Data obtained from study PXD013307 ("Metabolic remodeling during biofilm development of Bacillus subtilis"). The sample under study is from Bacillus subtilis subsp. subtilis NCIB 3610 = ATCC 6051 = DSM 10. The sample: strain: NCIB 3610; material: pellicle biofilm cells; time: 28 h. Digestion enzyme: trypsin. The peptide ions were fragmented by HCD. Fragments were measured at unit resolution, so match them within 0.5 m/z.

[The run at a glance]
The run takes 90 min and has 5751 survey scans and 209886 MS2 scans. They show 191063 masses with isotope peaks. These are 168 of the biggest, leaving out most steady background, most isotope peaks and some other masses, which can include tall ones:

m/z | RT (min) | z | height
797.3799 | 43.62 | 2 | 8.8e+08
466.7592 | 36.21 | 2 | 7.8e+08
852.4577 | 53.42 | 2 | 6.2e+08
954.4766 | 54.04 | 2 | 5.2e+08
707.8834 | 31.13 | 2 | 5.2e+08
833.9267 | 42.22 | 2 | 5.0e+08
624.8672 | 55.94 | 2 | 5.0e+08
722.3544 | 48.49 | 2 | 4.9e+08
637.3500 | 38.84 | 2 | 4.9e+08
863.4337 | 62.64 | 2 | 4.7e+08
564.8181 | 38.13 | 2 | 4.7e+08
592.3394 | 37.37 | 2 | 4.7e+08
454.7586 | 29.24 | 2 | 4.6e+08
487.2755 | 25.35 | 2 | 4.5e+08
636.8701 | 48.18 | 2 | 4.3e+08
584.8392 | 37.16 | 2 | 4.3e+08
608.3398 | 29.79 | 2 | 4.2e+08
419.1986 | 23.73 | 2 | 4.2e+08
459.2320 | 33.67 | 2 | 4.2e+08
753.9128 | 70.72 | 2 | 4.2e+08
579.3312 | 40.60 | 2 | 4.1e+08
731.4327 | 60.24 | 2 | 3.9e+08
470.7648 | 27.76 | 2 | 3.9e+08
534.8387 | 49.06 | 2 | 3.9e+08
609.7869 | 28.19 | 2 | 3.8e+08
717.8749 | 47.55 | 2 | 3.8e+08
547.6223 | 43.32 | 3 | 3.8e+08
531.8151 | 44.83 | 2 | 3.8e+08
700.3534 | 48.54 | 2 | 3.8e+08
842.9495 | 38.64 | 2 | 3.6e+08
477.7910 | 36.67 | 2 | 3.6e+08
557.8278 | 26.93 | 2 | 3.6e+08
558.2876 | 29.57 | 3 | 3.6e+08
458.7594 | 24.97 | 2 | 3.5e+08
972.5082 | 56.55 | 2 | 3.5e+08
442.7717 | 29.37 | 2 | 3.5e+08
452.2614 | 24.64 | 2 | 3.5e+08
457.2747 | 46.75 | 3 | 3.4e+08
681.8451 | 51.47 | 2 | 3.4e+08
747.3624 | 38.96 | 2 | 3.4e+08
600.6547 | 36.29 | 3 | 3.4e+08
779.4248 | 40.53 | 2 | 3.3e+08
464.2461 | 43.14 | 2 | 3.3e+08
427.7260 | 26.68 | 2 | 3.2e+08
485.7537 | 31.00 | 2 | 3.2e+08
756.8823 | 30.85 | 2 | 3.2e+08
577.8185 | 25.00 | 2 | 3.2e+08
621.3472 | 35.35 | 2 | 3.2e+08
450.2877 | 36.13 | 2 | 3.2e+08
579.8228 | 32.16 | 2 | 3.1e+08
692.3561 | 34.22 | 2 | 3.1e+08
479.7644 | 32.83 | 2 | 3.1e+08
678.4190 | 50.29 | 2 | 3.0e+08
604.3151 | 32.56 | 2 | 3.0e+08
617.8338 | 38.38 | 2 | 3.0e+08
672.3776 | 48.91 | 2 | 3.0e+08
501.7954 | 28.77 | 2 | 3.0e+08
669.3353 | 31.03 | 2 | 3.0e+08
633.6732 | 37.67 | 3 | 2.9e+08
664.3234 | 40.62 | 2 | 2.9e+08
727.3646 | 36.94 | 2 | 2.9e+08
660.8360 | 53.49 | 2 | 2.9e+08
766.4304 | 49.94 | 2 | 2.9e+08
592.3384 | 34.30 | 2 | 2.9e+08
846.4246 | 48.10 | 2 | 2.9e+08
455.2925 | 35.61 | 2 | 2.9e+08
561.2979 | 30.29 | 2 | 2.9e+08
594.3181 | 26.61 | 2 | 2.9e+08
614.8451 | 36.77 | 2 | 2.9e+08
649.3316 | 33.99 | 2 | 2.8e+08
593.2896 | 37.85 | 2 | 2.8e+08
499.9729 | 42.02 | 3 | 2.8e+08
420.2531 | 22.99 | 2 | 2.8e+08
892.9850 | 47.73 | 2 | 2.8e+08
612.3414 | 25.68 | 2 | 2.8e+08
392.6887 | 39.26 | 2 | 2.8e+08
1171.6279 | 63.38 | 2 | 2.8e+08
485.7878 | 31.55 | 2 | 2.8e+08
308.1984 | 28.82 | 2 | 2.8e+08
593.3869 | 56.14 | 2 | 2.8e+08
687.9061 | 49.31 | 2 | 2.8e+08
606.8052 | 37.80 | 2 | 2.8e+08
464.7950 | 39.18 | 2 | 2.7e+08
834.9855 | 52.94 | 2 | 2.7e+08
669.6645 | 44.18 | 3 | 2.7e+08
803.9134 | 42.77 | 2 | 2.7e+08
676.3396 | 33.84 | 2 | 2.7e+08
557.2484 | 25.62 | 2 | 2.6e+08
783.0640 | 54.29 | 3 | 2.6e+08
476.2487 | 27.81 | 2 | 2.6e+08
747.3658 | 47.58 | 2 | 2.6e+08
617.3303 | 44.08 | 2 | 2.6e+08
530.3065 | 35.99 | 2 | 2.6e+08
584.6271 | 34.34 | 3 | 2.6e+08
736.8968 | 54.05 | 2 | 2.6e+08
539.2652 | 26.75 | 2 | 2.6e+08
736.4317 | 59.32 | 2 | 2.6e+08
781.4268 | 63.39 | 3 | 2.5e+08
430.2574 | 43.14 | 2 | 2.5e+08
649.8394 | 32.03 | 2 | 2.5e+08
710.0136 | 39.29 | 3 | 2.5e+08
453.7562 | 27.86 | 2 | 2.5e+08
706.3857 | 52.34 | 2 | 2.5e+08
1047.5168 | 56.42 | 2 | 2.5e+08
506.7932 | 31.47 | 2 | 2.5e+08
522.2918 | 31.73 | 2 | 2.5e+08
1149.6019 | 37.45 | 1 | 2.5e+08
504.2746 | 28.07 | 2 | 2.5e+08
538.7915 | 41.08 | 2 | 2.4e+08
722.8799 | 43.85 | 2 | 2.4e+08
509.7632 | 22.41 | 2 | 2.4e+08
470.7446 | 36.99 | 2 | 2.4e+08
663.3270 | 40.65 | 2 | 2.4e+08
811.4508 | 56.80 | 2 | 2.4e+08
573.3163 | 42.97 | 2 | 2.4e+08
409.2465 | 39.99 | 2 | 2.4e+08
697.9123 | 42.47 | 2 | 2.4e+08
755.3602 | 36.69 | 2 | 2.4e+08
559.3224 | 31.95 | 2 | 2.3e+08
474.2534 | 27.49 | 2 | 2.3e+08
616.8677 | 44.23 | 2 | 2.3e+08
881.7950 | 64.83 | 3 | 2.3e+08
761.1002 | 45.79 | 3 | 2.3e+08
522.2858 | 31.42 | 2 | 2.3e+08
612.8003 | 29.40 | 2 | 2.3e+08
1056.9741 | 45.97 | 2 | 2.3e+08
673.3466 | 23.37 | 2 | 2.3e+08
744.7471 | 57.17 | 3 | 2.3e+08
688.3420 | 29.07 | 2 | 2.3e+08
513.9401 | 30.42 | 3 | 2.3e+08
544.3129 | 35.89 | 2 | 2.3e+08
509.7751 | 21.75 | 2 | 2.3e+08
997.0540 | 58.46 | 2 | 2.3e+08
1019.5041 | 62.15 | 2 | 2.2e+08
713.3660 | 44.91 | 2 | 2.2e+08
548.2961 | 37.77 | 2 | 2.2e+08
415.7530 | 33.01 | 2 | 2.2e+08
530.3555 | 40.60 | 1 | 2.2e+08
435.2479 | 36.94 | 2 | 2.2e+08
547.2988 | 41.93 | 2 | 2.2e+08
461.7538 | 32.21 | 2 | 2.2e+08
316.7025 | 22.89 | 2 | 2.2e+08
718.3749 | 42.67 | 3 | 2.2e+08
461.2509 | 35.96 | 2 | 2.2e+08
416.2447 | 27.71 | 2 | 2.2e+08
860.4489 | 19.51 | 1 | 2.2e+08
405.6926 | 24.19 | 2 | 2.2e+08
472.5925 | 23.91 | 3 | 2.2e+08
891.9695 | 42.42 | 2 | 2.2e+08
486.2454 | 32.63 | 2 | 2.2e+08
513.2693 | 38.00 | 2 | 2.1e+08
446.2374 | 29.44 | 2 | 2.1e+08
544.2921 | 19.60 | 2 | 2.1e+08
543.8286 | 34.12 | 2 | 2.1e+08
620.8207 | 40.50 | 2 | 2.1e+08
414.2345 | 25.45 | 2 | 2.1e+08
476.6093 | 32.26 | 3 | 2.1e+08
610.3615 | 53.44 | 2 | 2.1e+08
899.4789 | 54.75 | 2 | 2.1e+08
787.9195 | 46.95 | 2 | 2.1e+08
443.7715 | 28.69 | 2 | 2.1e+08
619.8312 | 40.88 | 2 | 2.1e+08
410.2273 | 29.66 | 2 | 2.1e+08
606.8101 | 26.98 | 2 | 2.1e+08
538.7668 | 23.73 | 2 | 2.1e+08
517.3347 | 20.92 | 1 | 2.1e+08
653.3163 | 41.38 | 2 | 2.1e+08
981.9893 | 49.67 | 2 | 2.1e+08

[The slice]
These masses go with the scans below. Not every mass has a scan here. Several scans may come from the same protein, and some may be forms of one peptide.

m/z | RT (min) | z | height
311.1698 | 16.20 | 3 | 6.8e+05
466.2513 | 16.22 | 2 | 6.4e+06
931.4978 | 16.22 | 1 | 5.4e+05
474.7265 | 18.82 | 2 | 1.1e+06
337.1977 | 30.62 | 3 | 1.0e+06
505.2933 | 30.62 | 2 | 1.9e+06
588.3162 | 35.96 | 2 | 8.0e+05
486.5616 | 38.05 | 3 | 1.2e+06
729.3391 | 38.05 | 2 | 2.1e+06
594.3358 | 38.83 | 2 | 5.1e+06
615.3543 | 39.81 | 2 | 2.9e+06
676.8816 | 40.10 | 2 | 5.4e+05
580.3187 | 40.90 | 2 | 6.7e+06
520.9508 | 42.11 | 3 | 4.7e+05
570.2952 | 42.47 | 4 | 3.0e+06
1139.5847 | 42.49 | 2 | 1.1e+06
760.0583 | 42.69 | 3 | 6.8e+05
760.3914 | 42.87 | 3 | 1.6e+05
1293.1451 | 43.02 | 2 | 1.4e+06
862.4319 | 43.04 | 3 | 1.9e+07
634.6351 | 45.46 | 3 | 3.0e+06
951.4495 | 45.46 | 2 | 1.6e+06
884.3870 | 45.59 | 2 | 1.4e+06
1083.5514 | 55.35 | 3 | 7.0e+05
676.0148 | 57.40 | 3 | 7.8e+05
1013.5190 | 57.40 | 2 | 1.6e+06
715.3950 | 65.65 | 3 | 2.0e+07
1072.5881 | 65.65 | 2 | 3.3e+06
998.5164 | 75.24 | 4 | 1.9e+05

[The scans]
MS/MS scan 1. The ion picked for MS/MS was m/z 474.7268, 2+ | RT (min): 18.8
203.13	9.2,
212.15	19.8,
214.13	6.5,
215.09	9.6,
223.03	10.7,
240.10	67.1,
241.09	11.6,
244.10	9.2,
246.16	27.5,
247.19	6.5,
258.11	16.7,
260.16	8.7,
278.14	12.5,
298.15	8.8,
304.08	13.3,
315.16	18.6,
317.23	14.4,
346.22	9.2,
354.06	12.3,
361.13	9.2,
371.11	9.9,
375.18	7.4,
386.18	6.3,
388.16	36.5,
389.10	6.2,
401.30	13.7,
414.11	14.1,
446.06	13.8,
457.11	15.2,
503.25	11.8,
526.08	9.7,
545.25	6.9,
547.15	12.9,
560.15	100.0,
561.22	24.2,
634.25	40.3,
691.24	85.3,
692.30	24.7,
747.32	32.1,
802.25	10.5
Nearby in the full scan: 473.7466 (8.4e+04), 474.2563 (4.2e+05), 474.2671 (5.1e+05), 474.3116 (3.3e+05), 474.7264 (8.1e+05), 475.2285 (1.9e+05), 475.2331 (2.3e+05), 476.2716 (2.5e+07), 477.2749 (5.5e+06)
Suggested sequence: EQMGDAAVK
Posterior probability: 99%
Fragment annotation:
  560.15 y6+
  691.24 y7+
  240.10 b2-H2O+
  388.16 y4+
  246.16 y2+
  692.30 y7+ isotope
  258.11 b2+
  317.23 y3+
  446.06 b4+
  503.25 y5+
  802.25 b8+
  371.11 b3-H2O+
  361.13 a3+
  346.22 y7++

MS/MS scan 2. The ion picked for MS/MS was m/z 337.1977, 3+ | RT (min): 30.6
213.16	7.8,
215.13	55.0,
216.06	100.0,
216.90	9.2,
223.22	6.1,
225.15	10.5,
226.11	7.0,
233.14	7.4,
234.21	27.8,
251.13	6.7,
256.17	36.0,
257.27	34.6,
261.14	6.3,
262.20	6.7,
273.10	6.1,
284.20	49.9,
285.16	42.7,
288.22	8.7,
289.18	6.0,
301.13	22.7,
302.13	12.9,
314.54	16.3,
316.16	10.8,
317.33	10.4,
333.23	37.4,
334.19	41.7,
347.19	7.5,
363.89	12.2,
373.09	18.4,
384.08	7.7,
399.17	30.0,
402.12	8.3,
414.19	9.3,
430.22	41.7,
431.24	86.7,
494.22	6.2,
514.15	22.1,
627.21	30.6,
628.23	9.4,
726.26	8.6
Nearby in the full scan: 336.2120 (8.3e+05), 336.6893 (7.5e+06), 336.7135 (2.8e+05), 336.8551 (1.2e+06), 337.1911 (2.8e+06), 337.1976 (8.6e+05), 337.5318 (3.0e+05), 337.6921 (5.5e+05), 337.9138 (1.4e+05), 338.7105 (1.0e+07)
Suggested sequence: GLIVLDHSR
Posterior probability: 95%
Fragment annotation:
  284.20 b3+
  256.17 a3+
  627.21 y5+
  399.17 y3+
  514.15 y4+
  314.54 y5++
  363.89 y6++
  628.23 y5+ isotope
  726.26 y6+
  262.20 y2+

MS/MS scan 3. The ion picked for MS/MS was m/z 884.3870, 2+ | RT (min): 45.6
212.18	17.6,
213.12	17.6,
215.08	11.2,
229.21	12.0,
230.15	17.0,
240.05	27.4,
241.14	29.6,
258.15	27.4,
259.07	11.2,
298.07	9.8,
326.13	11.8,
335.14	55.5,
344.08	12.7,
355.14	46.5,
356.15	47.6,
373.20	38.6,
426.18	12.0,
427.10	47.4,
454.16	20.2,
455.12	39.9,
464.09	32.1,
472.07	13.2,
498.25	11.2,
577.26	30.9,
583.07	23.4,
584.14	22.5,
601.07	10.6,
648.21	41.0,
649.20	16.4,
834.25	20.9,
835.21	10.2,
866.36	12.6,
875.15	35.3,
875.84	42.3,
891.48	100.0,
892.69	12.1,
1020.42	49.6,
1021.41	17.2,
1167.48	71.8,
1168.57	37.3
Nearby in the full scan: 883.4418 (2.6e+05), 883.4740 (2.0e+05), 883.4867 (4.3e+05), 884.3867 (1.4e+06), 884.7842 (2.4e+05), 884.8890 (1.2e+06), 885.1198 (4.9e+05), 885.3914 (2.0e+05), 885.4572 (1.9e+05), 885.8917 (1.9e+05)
Suggested sequence: QEDVEFEGWAIEC[Carbamidomethyl]R
Posterior probability: 99%
Fragment annotation:
  891.48 y7+
  1167.48 y9+
  335.14 y2+
  1020.42 y8+
  356.15 b3-NH3+
  355.14 b3-H2O+
  875.84 precursor-H2O++
  648.21 y5+
  455.12 b4-NH3+
  373.20 b3+
  1168.57 y9+ isotope
  464.09 y3+
  577.26 y4+
  241.14 b2-NH3+
  258.15 b2+
  240.05 b2-H2O+
  583.07 b5-H2O+
  834.25 y6+
  454.16 b4-H2O+
  1021.41 y8+ isotope
  230.15 a2+
  649.20 y5+ isotope
  472.07 b4+
  601.07 b5+
  835.21 y6+ isotope

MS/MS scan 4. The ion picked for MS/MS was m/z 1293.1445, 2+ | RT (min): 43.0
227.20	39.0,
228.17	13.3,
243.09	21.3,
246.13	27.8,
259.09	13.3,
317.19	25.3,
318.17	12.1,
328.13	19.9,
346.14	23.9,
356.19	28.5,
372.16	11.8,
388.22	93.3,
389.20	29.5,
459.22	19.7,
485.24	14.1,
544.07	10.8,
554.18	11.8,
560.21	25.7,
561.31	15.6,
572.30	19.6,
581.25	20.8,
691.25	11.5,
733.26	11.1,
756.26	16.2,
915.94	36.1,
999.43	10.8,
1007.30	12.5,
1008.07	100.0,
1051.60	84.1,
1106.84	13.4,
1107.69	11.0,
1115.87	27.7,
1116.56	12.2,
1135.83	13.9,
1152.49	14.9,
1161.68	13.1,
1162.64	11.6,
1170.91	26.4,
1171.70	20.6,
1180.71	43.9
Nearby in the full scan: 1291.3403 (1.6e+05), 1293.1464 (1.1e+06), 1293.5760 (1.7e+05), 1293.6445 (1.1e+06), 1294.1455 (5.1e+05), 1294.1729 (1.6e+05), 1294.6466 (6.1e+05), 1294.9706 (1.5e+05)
Relative to scan 1, the neutral mass is about 1636.84 Da heavier. The peaks in common include scan 1's y2+, y3+, y4+, y6+ and y7+.
Suggested sequence: LLEESPSPALDSEIREQMGDAAVK
Posterior probability: 90%
Fragment annotation:
  388.22 y4+
  227.20 b2+
  915.94 y17++
  389.20 y4+ isotope
  356.19 b3+
  246.13 y2+
  560.21 y6+
  317.19 y3+
  328.13 a3+
  572.30 b5+
  756.26 b7+
  1152.49 b11+
  485.24 b4+
  554.18 b5-H2O+
  691.25 y7+

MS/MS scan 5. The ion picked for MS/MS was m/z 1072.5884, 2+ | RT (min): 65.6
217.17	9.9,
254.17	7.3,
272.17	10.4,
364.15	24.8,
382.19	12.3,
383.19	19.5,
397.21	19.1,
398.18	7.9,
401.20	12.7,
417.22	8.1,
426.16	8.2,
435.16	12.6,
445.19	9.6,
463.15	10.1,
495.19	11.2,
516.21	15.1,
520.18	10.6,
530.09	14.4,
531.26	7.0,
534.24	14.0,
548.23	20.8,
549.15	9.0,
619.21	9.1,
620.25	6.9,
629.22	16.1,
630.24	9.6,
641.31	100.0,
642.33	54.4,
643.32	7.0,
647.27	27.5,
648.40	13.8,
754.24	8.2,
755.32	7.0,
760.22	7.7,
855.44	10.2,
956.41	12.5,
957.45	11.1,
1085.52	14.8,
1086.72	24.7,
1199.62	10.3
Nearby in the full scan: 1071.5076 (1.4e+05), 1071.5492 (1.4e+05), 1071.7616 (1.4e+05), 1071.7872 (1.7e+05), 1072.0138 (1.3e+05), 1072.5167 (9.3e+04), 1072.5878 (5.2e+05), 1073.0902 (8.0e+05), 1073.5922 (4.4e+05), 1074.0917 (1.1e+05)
Suggested sequence: ALSEFVIEGIETTIPFHLK
Posterior probability: 99%
Fragment annotation:
  641.31 y5+
  642.33 y5+ isotope
  647.27 b6+
  548.23 b5+
  383.19 b4-H2O+
  397.21 y3+
  629.22 b6-H2O+
  1085.52 y9+
  534.24 y9-H2O++
  648.40 b6+ isotope
  401.20 b4+
  956.41 y8+
  520.18 a5+
  272.17 b3+
  855.44 y7+
  619.21 a6+ or y11-H2O++
  549.15 b5+ isotope
  760.22 b7+
  254.17 b3-H2O+

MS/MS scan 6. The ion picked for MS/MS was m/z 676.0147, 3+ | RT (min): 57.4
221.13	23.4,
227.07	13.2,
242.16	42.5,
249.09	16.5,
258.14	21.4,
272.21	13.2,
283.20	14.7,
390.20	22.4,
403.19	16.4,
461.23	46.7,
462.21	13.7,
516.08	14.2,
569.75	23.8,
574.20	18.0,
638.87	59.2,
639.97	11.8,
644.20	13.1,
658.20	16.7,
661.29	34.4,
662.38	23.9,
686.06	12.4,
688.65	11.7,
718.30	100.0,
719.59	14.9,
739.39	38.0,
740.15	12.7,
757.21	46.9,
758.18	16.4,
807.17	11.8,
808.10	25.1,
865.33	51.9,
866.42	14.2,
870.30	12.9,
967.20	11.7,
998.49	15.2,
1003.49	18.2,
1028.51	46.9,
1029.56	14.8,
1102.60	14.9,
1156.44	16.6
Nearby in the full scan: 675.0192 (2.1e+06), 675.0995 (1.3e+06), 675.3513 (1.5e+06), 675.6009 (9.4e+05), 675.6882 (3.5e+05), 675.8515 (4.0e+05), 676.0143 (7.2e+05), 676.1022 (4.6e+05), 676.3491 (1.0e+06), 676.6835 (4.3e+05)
Suggested sequence: LQIDTDAIQYFGSLATNR
Posterior probability: 99%
Fragment annotation:
  718.30 y7+
  865.33 y8+
  1028.51 y9+
  757.21 b7+
  461.23 y4+
  242.16 b2+
  739.39 b7-H2O+
  661.29 y6+
  569.75 y10-H2O++
  390.20 y3+
  574.20 y5+
  658.20 a6+
  1156.44 y10+
  758.18 b7+ isotope
  998.49 b9+
  1029.56 y9+ isotope
  866.42 y8+ isotope
  462.21 y4+ isotope
  644.20 y6-NH3+
  870.30 b8+

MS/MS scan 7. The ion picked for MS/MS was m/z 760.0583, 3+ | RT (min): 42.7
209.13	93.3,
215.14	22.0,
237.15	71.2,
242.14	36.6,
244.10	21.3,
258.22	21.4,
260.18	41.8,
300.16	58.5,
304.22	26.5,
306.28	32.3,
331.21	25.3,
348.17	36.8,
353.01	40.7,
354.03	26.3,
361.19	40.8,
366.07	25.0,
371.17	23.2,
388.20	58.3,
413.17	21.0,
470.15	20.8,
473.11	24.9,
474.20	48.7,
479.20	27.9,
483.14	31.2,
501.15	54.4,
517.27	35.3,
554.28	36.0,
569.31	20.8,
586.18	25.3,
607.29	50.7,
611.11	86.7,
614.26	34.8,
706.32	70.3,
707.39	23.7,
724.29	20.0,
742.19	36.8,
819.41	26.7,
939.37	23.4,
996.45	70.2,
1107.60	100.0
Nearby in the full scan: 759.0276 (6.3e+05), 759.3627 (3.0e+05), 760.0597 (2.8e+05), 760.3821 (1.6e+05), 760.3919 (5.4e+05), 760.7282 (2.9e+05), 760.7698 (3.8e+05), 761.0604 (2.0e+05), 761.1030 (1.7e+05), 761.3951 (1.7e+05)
Suggested sequence: HVEIQVLADNYGNTIHLGER
Posterior probability: 99%
Fragment annotation:
  209.13 a2+
  611.11 y5+
  237.15 b2+
  706.32 b6+
  996.45 y9+
  607.29 b5+
  474.20 y4+
  361.19 y3+
  306.28 y5++
  479.20 b4+
  819.41 b7+
  304.22 b5++ or y2+
  366.07 b3+
  707.39 b6+ isotope
  939.37 y8+
  413.17 y7++
  470.15 y8++
  724.29 y6+

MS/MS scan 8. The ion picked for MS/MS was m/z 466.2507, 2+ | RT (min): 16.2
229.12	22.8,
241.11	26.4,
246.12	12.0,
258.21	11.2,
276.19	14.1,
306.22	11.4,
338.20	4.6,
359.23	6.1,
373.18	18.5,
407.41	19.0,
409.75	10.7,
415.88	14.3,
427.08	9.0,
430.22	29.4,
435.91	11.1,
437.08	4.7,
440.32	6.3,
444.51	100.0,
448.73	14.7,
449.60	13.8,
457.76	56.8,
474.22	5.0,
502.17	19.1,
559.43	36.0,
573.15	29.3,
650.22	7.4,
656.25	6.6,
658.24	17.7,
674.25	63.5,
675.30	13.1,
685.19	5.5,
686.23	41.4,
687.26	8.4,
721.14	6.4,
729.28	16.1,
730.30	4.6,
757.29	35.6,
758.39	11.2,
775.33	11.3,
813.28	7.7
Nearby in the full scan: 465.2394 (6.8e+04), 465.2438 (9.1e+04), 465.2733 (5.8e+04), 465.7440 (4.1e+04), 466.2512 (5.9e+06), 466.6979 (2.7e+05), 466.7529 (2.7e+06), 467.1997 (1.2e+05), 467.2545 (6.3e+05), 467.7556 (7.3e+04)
Suggested sequence: TRDEAIAR
Posterior probability: 99%
Fragment annotation:
  674.25 y6+
  686.23 b6+
  559.43 y5+
  757.29 b7+
  430.22 y4+
  573.15 b5+
  241.11 b2-NH3+
  229.12 y2-NH3+
  502.17 b4+
  373.18 b3+
  415.88 y7++
  675.30 y6+ isotope
  246.12 y2+
  258.21 b2+
  758.39 b7+ isotope
  687.26 b6+ isotope
  813.28 y7-NH3+
  656.25 y6-H2O+
  359.23 y3+
  474.22 a4+

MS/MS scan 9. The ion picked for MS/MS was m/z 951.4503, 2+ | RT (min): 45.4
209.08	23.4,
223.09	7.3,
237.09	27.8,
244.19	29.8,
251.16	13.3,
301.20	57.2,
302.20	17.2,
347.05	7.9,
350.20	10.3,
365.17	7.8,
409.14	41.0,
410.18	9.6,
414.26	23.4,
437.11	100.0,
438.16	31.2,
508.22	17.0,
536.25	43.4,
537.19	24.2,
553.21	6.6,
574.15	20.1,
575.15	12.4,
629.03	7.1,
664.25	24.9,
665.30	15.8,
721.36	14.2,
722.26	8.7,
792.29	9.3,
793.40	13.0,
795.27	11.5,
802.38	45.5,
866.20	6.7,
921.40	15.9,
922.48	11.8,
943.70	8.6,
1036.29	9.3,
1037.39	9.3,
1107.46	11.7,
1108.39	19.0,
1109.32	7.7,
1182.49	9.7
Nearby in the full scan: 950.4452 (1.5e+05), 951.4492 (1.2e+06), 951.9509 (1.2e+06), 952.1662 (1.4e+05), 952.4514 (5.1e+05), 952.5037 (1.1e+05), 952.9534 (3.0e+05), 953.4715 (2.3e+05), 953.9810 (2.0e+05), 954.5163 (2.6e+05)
Suggested sequence: DALHVQMADEAFC[Carbamidomethyl]IGPK
Posterior probability: 99%
Fragment annotation:
  437.11 b4+
  301.20 y3+
  536.25 b5+
  409.14 a4+
  438.16 b4+ isotope
  244.19 y2+
  664.25 b6+
  414.26 y4+
  574.15 y5+
  508.22 a5+
  921.40 y8+
  721.36 y6+
  922.48 y8+ isotope
  1107.46 y10+
  795.27 b7+
  792.29 y7+
  1036.29 y9+
  722.26 y6+ isotope
  866.20 b8+

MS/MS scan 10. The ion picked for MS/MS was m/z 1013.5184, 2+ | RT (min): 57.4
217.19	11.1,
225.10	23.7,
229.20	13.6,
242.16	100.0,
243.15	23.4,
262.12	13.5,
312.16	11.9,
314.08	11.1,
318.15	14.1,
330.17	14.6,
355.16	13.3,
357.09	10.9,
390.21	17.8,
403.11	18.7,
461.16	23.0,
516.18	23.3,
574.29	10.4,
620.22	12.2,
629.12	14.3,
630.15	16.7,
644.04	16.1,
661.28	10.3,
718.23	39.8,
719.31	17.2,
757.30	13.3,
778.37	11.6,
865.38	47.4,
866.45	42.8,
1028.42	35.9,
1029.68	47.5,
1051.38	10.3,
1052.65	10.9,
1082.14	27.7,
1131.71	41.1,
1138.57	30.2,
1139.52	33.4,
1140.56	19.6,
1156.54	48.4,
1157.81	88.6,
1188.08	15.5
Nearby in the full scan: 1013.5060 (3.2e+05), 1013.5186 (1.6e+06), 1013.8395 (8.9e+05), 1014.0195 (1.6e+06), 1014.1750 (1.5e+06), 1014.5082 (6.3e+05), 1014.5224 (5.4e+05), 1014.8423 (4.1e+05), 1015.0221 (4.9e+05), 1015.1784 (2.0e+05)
The same neutral mass as scan 6, in a different charge state and at about the same time. Recurring here: scan 6's y3+, y4+, y5+, y6+, y7+, y8+, y9+ and y10+.
Suggested sequence: LQIDTDAIQYFGSLATNR
Posterior probability: 99%
Fragment annotation:
  242.16 b2+
  1156.54 y10+
  865.38 y8+
  718.23 y7+
  1028.42 y9+
  1139.52 y10-NH3+
  225.10 b2-NH3+
  461.16 y4+
  1140.56 y10-NH3+ isotope
  390.21 y3+
  719.31 y7+ isotope
  355.16 b3+
  757.30 b7+
  574.29 y5+
  661.28 y6+

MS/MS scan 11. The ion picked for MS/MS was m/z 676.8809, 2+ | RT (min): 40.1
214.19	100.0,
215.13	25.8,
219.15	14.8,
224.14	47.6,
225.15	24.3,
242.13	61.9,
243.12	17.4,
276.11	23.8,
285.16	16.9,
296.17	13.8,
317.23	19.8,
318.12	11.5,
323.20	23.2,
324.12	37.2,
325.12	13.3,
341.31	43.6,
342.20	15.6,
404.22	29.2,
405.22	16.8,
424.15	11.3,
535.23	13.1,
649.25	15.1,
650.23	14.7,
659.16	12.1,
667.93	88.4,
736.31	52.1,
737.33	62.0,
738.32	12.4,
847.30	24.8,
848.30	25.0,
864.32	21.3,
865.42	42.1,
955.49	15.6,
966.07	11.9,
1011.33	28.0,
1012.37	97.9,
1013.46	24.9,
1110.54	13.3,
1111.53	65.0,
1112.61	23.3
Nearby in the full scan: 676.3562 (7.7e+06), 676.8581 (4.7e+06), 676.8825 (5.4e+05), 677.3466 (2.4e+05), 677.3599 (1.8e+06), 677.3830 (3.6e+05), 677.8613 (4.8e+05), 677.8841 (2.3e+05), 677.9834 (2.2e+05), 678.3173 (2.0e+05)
Suggested sequence: unidentified

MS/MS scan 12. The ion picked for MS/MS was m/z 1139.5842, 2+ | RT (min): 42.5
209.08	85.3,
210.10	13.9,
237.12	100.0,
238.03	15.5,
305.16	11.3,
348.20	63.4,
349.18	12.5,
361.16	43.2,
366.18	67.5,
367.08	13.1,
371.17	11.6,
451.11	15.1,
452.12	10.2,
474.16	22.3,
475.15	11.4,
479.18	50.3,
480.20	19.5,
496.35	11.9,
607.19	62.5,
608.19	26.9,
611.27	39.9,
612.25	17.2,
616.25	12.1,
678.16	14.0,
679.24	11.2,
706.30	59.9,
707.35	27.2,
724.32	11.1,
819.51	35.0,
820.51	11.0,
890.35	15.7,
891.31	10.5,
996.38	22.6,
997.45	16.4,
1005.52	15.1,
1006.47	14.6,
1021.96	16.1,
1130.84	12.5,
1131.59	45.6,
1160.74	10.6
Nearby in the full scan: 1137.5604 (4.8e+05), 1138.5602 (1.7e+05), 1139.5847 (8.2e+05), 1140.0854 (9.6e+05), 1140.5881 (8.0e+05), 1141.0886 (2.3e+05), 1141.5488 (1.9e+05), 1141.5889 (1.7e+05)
The same neutral mass as scan 7, at another charge and at about the same time. Recurring here: that scan's b5+, b6+, b7+, y3+, y4+, y5+, y6+ and y9+.
Suggested sequence: HVEIQVLADNYGNTIHLGER
Posterior probability: 99%
Fragment annotation:
  237.12 b2+
  209.08 a2+
  366.18 b3+
  348.20 b3-H2O+
  607.19 b5+
  706.30 b6+
  479.18 b4+
  361.16 y3+
  611.27 y5+
  819.51 b7+
  608.19 b5+ isotope
  996.38 y9+
  474.16 y4+
  480.20 b4+ isotope
  612.25 y5+ isotope
  997.45 y9+ isotope
  1021.96 y18++
  890.35 b8+
  1005.52 b9+
  451.11 a4+
  367.08 b3+ isotope
  1130.84 precursor-H2O++
  724.32 y6+
  820.51 b7+ isotope
  891.31 b8+ isotope

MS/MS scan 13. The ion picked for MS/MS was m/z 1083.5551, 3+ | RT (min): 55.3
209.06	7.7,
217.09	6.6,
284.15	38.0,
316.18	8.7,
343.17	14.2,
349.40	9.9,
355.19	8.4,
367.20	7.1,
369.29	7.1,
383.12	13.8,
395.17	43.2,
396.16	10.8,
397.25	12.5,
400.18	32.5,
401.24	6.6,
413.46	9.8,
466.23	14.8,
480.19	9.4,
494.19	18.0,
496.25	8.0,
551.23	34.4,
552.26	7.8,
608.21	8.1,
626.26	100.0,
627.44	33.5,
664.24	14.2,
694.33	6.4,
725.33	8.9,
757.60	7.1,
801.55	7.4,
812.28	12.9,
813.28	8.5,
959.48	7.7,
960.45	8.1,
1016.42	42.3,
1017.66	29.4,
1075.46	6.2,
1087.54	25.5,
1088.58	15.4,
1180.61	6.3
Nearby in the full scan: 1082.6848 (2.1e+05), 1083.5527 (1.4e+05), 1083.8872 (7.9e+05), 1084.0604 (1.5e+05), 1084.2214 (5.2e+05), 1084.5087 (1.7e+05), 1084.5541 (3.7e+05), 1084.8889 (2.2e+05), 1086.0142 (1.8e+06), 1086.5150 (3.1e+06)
Suggested sequence: EPADVGLLETHQQLSEVSDLAGFSVPEGPVK
Posterior probability: 90%
Fragment annotation:
  626.26 y6+
  395.17 b4-H2O+
  1016.42 y10+
  551.23 b6-H2O+
  627.44 y6+ isotope
  400.18 y4+
  1087.54 y11+
  494.19 b5-H2O+
  1088.58 y11+ isotope
  664.24 b7-H2O+
  343.17 y3+
  383.12 y4-NH3+
  812.28 y8+
  396.16 b4-H2O+ isotope
  480.19 y9++
  725.33 y7+
  813.28 y8+ isotope
  608.21 y6-H2O+
  552.26 b6-H2O+ isotope
  209.06 b2-H2O+
  959.48 y9+
  401.24 y4+ isotope

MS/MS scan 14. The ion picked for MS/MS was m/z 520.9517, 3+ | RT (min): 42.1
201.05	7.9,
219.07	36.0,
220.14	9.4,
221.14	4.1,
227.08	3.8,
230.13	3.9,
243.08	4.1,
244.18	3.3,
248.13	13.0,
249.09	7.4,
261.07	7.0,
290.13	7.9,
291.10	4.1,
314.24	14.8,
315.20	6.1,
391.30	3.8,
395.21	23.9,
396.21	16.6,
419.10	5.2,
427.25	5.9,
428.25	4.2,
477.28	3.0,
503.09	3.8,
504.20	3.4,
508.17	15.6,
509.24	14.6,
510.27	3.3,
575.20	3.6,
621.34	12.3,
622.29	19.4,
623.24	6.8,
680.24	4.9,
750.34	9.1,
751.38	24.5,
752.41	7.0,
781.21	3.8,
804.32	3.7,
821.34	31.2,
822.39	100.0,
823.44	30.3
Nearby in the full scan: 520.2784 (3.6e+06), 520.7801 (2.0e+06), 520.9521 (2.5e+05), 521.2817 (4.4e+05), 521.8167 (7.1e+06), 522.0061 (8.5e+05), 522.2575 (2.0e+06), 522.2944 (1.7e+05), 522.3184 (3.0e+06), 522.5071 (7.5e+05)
Suggested sequence: unassigned

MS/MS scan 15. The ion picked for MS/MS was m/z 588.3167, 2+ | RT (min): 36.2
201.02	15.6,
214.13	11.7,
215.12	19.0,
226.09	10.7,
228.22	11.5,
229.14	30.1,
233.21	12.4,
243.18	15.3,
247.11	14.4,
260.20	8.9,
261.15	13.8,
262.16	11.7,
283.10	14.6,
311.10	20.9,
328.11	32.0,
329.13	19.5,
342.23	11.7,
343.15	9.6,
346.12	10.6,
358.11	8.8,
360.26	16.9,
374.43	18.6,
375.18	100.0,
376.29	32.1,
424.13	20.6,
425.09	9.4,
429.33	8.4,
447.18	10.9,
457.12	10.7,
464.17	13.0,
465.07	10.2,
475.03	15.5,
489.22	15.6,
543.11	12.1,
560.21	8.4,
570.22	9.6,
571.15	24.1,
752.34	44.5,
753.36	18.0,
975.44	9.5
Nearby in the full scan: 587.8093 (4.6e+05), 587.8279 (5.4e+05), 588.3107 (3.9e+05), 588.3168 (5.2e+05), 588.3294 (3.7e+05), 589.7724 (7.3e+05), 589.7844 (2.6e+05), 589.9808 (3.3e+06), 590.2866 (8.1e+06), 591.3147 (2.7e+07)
Suggested sequence: M[Oxidation]YLPPGGLGVR
Posterior probability: 90%
Fragment annotation:
  752.34 y8+
  328.11 y7++
  311.10 b2+
  424.13 b3+
  753.36 y8+ isotope
  283.10 a2+

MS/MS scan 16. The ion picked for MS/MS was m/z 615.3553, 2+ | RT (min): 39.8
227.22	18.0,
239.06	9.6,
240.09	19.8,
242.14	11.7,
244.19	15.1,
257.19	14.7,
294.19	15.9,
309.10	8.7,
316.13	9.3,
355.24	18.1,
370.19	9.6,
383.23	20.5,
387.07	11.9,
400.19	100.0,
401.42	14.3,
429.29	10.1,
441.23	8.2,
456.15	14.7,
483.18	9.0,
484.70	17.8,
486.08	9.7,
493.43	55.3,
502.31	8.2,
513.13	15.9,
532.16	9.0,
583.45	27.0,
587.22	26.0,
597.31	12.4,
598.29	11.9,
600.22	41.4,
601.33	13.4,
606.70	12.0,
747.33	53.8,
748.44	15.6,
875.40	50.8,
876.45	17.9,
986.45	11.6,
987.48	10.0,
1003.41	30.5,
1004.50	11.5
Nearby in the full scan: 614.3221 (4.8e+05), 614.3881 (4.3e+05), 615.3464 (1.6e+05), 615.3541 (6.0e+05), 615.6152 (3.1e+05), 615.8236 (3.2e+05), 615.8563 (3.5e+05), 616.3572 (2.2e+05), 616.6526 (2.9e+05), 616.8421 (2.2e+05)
Suggested sequence: LLQQFSIPQR
Posterior probability: 99%
Fragment annotation:
  400.19 y3+
  493.43 y8-H2O++
  747.33 y6+
  875.40 y7+
  600.22 y5+
  1003.41 y8+
  383.23 y3-NH3+
  355.24 b3+
  227.22 b2+
  876.45 y7+ isotope
  513.13 y4+
  748.44 y6+ isotope
  601.33 y5+ isotope
  986.45 y8-NH3+
  1004.50 y8+ isotope
  483.18 b4+
  502.31 y8++

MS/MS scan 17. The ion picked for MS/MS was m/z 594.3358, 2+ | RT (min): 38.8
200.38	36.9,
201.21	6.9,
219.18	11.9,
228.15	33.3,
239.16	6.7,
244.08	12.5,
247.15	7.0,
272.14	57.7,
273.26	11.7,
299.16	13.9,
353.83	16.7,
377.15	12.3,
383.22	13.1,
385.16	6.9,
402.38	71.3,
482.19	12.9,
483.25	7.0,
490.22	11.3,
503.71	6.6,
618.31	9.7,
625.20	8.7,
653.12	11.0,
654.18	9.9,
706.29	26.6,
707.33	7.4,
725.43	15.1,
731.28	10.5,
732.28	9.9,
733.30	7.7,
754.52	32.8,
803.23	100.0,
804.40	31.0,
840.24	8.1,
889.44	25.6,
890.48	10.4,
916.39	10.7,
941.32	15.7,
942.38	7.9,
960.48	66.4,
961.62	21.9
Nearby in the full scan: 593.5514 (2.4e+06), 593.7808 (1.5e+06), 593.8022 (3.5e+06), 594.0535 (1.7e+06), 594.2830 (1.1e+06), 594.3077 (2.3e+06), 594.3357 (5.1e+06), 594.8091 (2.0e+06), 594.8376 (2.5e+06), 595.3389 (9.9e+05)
Suggested sequence: NIASALQLTEK
Posterior probability: 99%
Fragment annotation:
  960.48 y9+
  228.15 b2+
  889.44 y8+
  961.62 y9+ isotope
  299.16 b3+
  377.15 y3+
  490.22 y4+
  731.28 y6+
  890.48 y8+ isotope
  618.31 y5+

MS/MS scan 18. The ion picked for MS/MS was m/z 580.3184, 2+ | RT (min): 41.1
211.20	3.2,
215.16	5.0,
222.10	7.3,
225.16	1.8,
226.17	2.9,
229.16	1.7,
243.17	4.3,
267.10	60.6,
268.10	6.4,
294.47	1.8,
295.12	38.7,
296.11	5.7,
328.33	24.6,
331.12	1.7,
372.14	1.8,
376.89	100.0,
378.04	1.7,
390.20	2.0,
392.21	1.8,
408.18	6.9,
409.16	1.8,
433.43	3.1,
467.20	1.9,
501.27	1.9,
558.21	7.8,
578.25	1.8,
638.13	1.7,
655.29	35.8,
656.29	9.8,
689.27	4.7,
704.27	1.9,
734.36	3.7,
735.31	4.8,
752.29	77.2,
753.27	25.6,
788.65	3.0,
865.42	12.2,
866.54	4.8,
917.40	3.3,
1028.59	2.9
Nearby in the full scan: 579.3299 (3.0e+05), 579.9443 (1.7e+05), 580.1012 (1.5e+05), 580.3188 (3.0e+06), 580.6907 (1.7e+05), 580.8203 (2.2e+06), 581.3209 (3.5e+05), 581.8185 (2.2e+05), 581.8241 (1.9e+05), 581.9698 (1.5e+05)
Relative to scan 15, this peptide measures about 16.00 Da lighter. The peaks in common include that scan's y7++ and y8+. Moved by the same mass: that scan's b2+ to 295.12, b3+ to 408.18.
Suggested sequence: MYLPPGGLGVR
Posterior probability: 99%
Fragment annotation:
  376.89 y8++
  752.29 y8+
  267.10 a2+
  295.12 b2+
  655.29 y7+
  753.27 y8+ isotope
  328.33 y7++
  865.42 y9+
  656.29 y7+ isotope
  558.21 y6+
  408.18 b3+
  866.54 y9+ isotope
  735.31 y8-NH3+
  734.36 y8-H2O+
  433.43 y9++
  1028.59 y10+
  390.20 b3-H2O+
  409.16 b3+ isotope
  331.12 y3+

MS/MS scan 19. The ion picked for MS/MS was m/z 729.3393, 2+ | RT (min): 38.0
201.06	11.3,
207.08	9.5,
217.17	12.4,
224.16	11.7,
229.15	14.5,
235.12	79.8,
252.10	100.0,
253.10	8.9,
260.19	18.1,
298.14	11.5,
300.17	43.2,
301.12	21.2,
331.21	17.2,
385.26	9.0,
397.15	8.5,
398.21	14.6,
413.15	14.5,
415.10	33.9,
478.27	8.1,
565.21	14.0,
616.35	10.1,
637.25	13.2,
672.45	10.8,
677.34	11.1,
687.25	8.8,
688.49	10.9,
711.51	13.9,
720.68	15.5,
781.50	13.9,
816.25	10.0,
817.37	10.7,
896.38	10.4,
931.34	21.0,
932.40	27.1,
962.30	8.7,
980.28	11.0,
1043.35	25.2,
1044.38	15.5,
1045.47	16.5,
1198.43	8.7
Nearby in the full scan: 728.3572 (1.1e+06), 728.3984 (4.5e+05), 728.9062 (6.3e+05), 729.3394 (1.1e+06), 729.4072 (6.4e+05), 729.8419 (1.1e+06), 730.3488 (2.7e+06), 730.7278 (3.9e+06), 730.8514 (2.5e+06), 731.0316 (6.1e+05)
Suggested sequence: NHYFDTDSFALK
Posterior probability: 99%
Fragment annotation:
  252.10 b2+
  235.12 b2-NH3+
  415.10 b3+
  1043.35 y9+
  260.19 y2+
  331.21 y3+
  1044.38 y9+ isotope
  398.21 b3-NH3+
  565.21 y5+
  781.50 y7+
  224.16 a2+
  677.34 b5+
  980.28 b8+
  672.45 y11++
  896.38 y8+
  1198.43 b10+
  962.30 b8-H2O+
  397.15 b3-H2O+
  478.27 y4+

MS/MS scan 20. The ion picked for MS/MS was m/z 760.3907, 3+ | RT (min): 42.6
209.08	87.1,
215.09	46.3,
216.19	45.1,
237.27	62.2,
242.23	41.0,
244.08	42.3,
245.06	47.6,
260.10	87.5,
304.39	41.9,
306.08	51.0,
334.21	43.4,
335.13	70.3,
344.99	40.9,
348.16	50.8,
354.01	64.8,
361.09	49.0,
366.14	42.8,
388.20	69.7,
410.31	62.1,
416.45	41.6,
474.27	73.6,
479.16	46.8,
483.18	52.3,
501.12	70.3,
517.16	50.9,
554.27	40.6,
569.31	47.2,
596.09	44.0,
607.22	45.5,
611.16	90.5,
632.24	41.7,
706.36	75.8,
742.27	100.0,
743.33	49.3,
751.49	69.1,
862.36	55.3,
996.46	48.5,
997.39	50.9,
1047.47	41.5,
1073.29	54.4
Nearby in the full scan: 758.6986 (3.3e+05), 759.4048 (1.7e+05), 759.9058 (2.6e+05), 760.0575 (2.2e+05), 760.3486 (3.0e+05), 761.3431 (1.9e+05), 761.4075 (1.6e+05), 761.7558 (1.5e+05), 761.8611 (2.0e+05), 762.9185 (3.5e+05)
Suggested sequence: HVEIQVLADNYGNTIHLGER isolated at M+1
Posterior probability: 75%
Other possibilities: HVEIQVLADN[Deamidated]YGNTIHLGER (10%); HVEIQVLADNYGN[Deamidated]TIHLGER (5%)
Fragment annotation for the leading candidate:
  611.16 y5+
  209.08 a2+
  706.36 b6+
  474.27 y4+
  410.31 b7++
  348.16 b3-H2O+
  361.09 y3+
  996.46 y9+
  479.16 b4+
  607.22 b5+
  366.14 b3+

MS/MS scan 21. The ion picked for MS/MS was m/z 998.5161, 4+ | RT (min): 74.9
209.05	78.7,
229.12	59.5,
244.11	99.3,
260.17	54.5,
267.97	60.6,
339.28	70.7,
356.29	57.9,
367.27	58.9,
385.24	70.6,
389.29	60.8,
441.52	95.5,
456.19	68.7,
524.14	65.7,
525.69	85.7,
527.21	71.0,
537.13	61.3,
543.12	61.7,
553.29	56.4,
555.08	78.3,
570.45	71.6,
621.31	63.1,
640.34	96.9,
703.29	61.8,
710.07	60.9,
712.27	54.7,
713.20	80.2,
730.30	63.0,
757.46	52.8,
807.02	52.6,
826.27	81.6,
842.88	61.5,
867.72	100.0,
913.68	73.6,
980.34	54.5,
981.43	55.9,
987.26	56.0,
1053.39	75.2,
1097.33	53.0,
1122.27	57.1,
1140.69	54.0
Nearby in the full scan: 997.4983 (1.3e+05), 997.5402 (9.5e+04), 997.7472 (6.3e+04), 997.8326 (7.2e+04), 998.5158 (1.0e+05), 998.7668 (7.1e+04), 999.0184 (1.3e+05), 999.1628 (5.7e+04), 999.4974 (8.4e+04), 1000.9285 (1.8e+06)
Suggested sequence: unassigned

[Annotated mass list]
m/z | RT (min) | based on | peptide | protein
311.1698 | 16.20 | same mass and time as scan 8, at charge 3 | TRDEAIAR | accC1
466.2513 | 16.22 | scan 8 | TRDEAIAR | accC1
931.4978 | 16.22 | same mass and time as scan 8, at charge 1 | TRDEAIAR | accC1
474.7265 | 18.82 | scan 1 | EQMGDAAVK | accC1
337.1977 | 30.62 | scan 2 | GLIVLDHSR | yjbK
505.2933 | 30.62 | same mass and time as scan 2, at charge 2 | GLIVLDHSR | yjbK
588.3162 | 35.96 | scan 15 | M[Oxidation]YLPPGGLGVR | accC1
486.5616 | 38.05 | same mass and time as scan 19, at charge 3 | NHYFDTDSFALK | yjbK
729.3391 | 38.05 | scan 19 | NHYFDTDSFALK | yjbK
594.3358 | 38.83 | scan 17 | NIASALQLTEK | yjbK
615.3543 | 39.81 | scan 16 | LLQQFSIPQR | yjbK
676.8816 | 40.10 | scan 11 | unknown | -
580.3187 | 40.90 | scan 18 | MYLPPGGLGVR | accC1
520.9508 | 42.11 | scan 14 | unknown | -
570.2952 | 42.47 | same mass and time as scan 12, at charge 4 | HVEIQVLADNYGNTIHLGER | accC1
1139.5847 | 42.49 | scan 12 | HVEIQVLADNYGNTIHLGER | accC1
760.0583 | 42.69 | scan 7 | HVEIQVLADNYGNTIHLGER | accC1
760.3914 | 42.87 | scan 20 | HVEIQVLADNYGNTIHLGER isolated at M+1 (modification uncertain) | accC1
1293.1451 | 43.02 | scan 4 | LLEESPSPALDSEIREQMGDAAVK | accC1
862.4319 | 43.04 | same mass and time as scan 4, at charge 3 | LLEESPSPALDSEIREQMGDAAVK | accC1
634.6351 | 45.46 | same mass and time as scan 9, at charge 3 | DALHVQMADEAFC[Carbamidomethyl]IGPK | accC1
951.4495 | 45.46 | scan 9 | DALHVQMADEAFC[Carbamidomethyl]IGPK | accC1
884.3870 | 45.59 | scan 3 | QEDVEFEGWAIEC[Carbamidomethyl]R | accC1
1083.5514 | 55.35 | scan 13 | EPADVGLLETHQQLSEVSDLAGFSVPEGPVK | yjbK
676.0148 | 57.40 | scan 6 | LQIDTDAIQYFGSLATNR | yjbK
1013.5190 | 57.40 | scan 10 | LQIDTDAIQYFGSLATNR | yjbK
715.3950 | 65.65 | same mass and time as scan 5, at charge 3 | ALSEFVIEGIETTIPFHLK | accC1
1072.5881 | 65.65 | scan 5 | ALSEFVIEGIETTIPFHLK | accC1
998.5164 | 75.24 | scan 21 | unknown | -

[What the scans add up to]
- Scans 1, 3, 4, 5, 7, 8, 9, 12, 15, 18 and 20: 8 peptides of Biotin carboxylase 1 (accC1, P49787). These scans cover residues 38-54, 208-227, 238-261, 326-339, 358-368, 396-403 and 407-425 of its 450 residues.
- Scans 2, 6, 10, 13, 16, 17 and 19: 6 peptides of Putative triphosphatase YjbK (yjbK, O31609). These scans cover residues 20-30, 37-48, 69-99, 105-122, 130-138 and 164-173 of its 190 residues.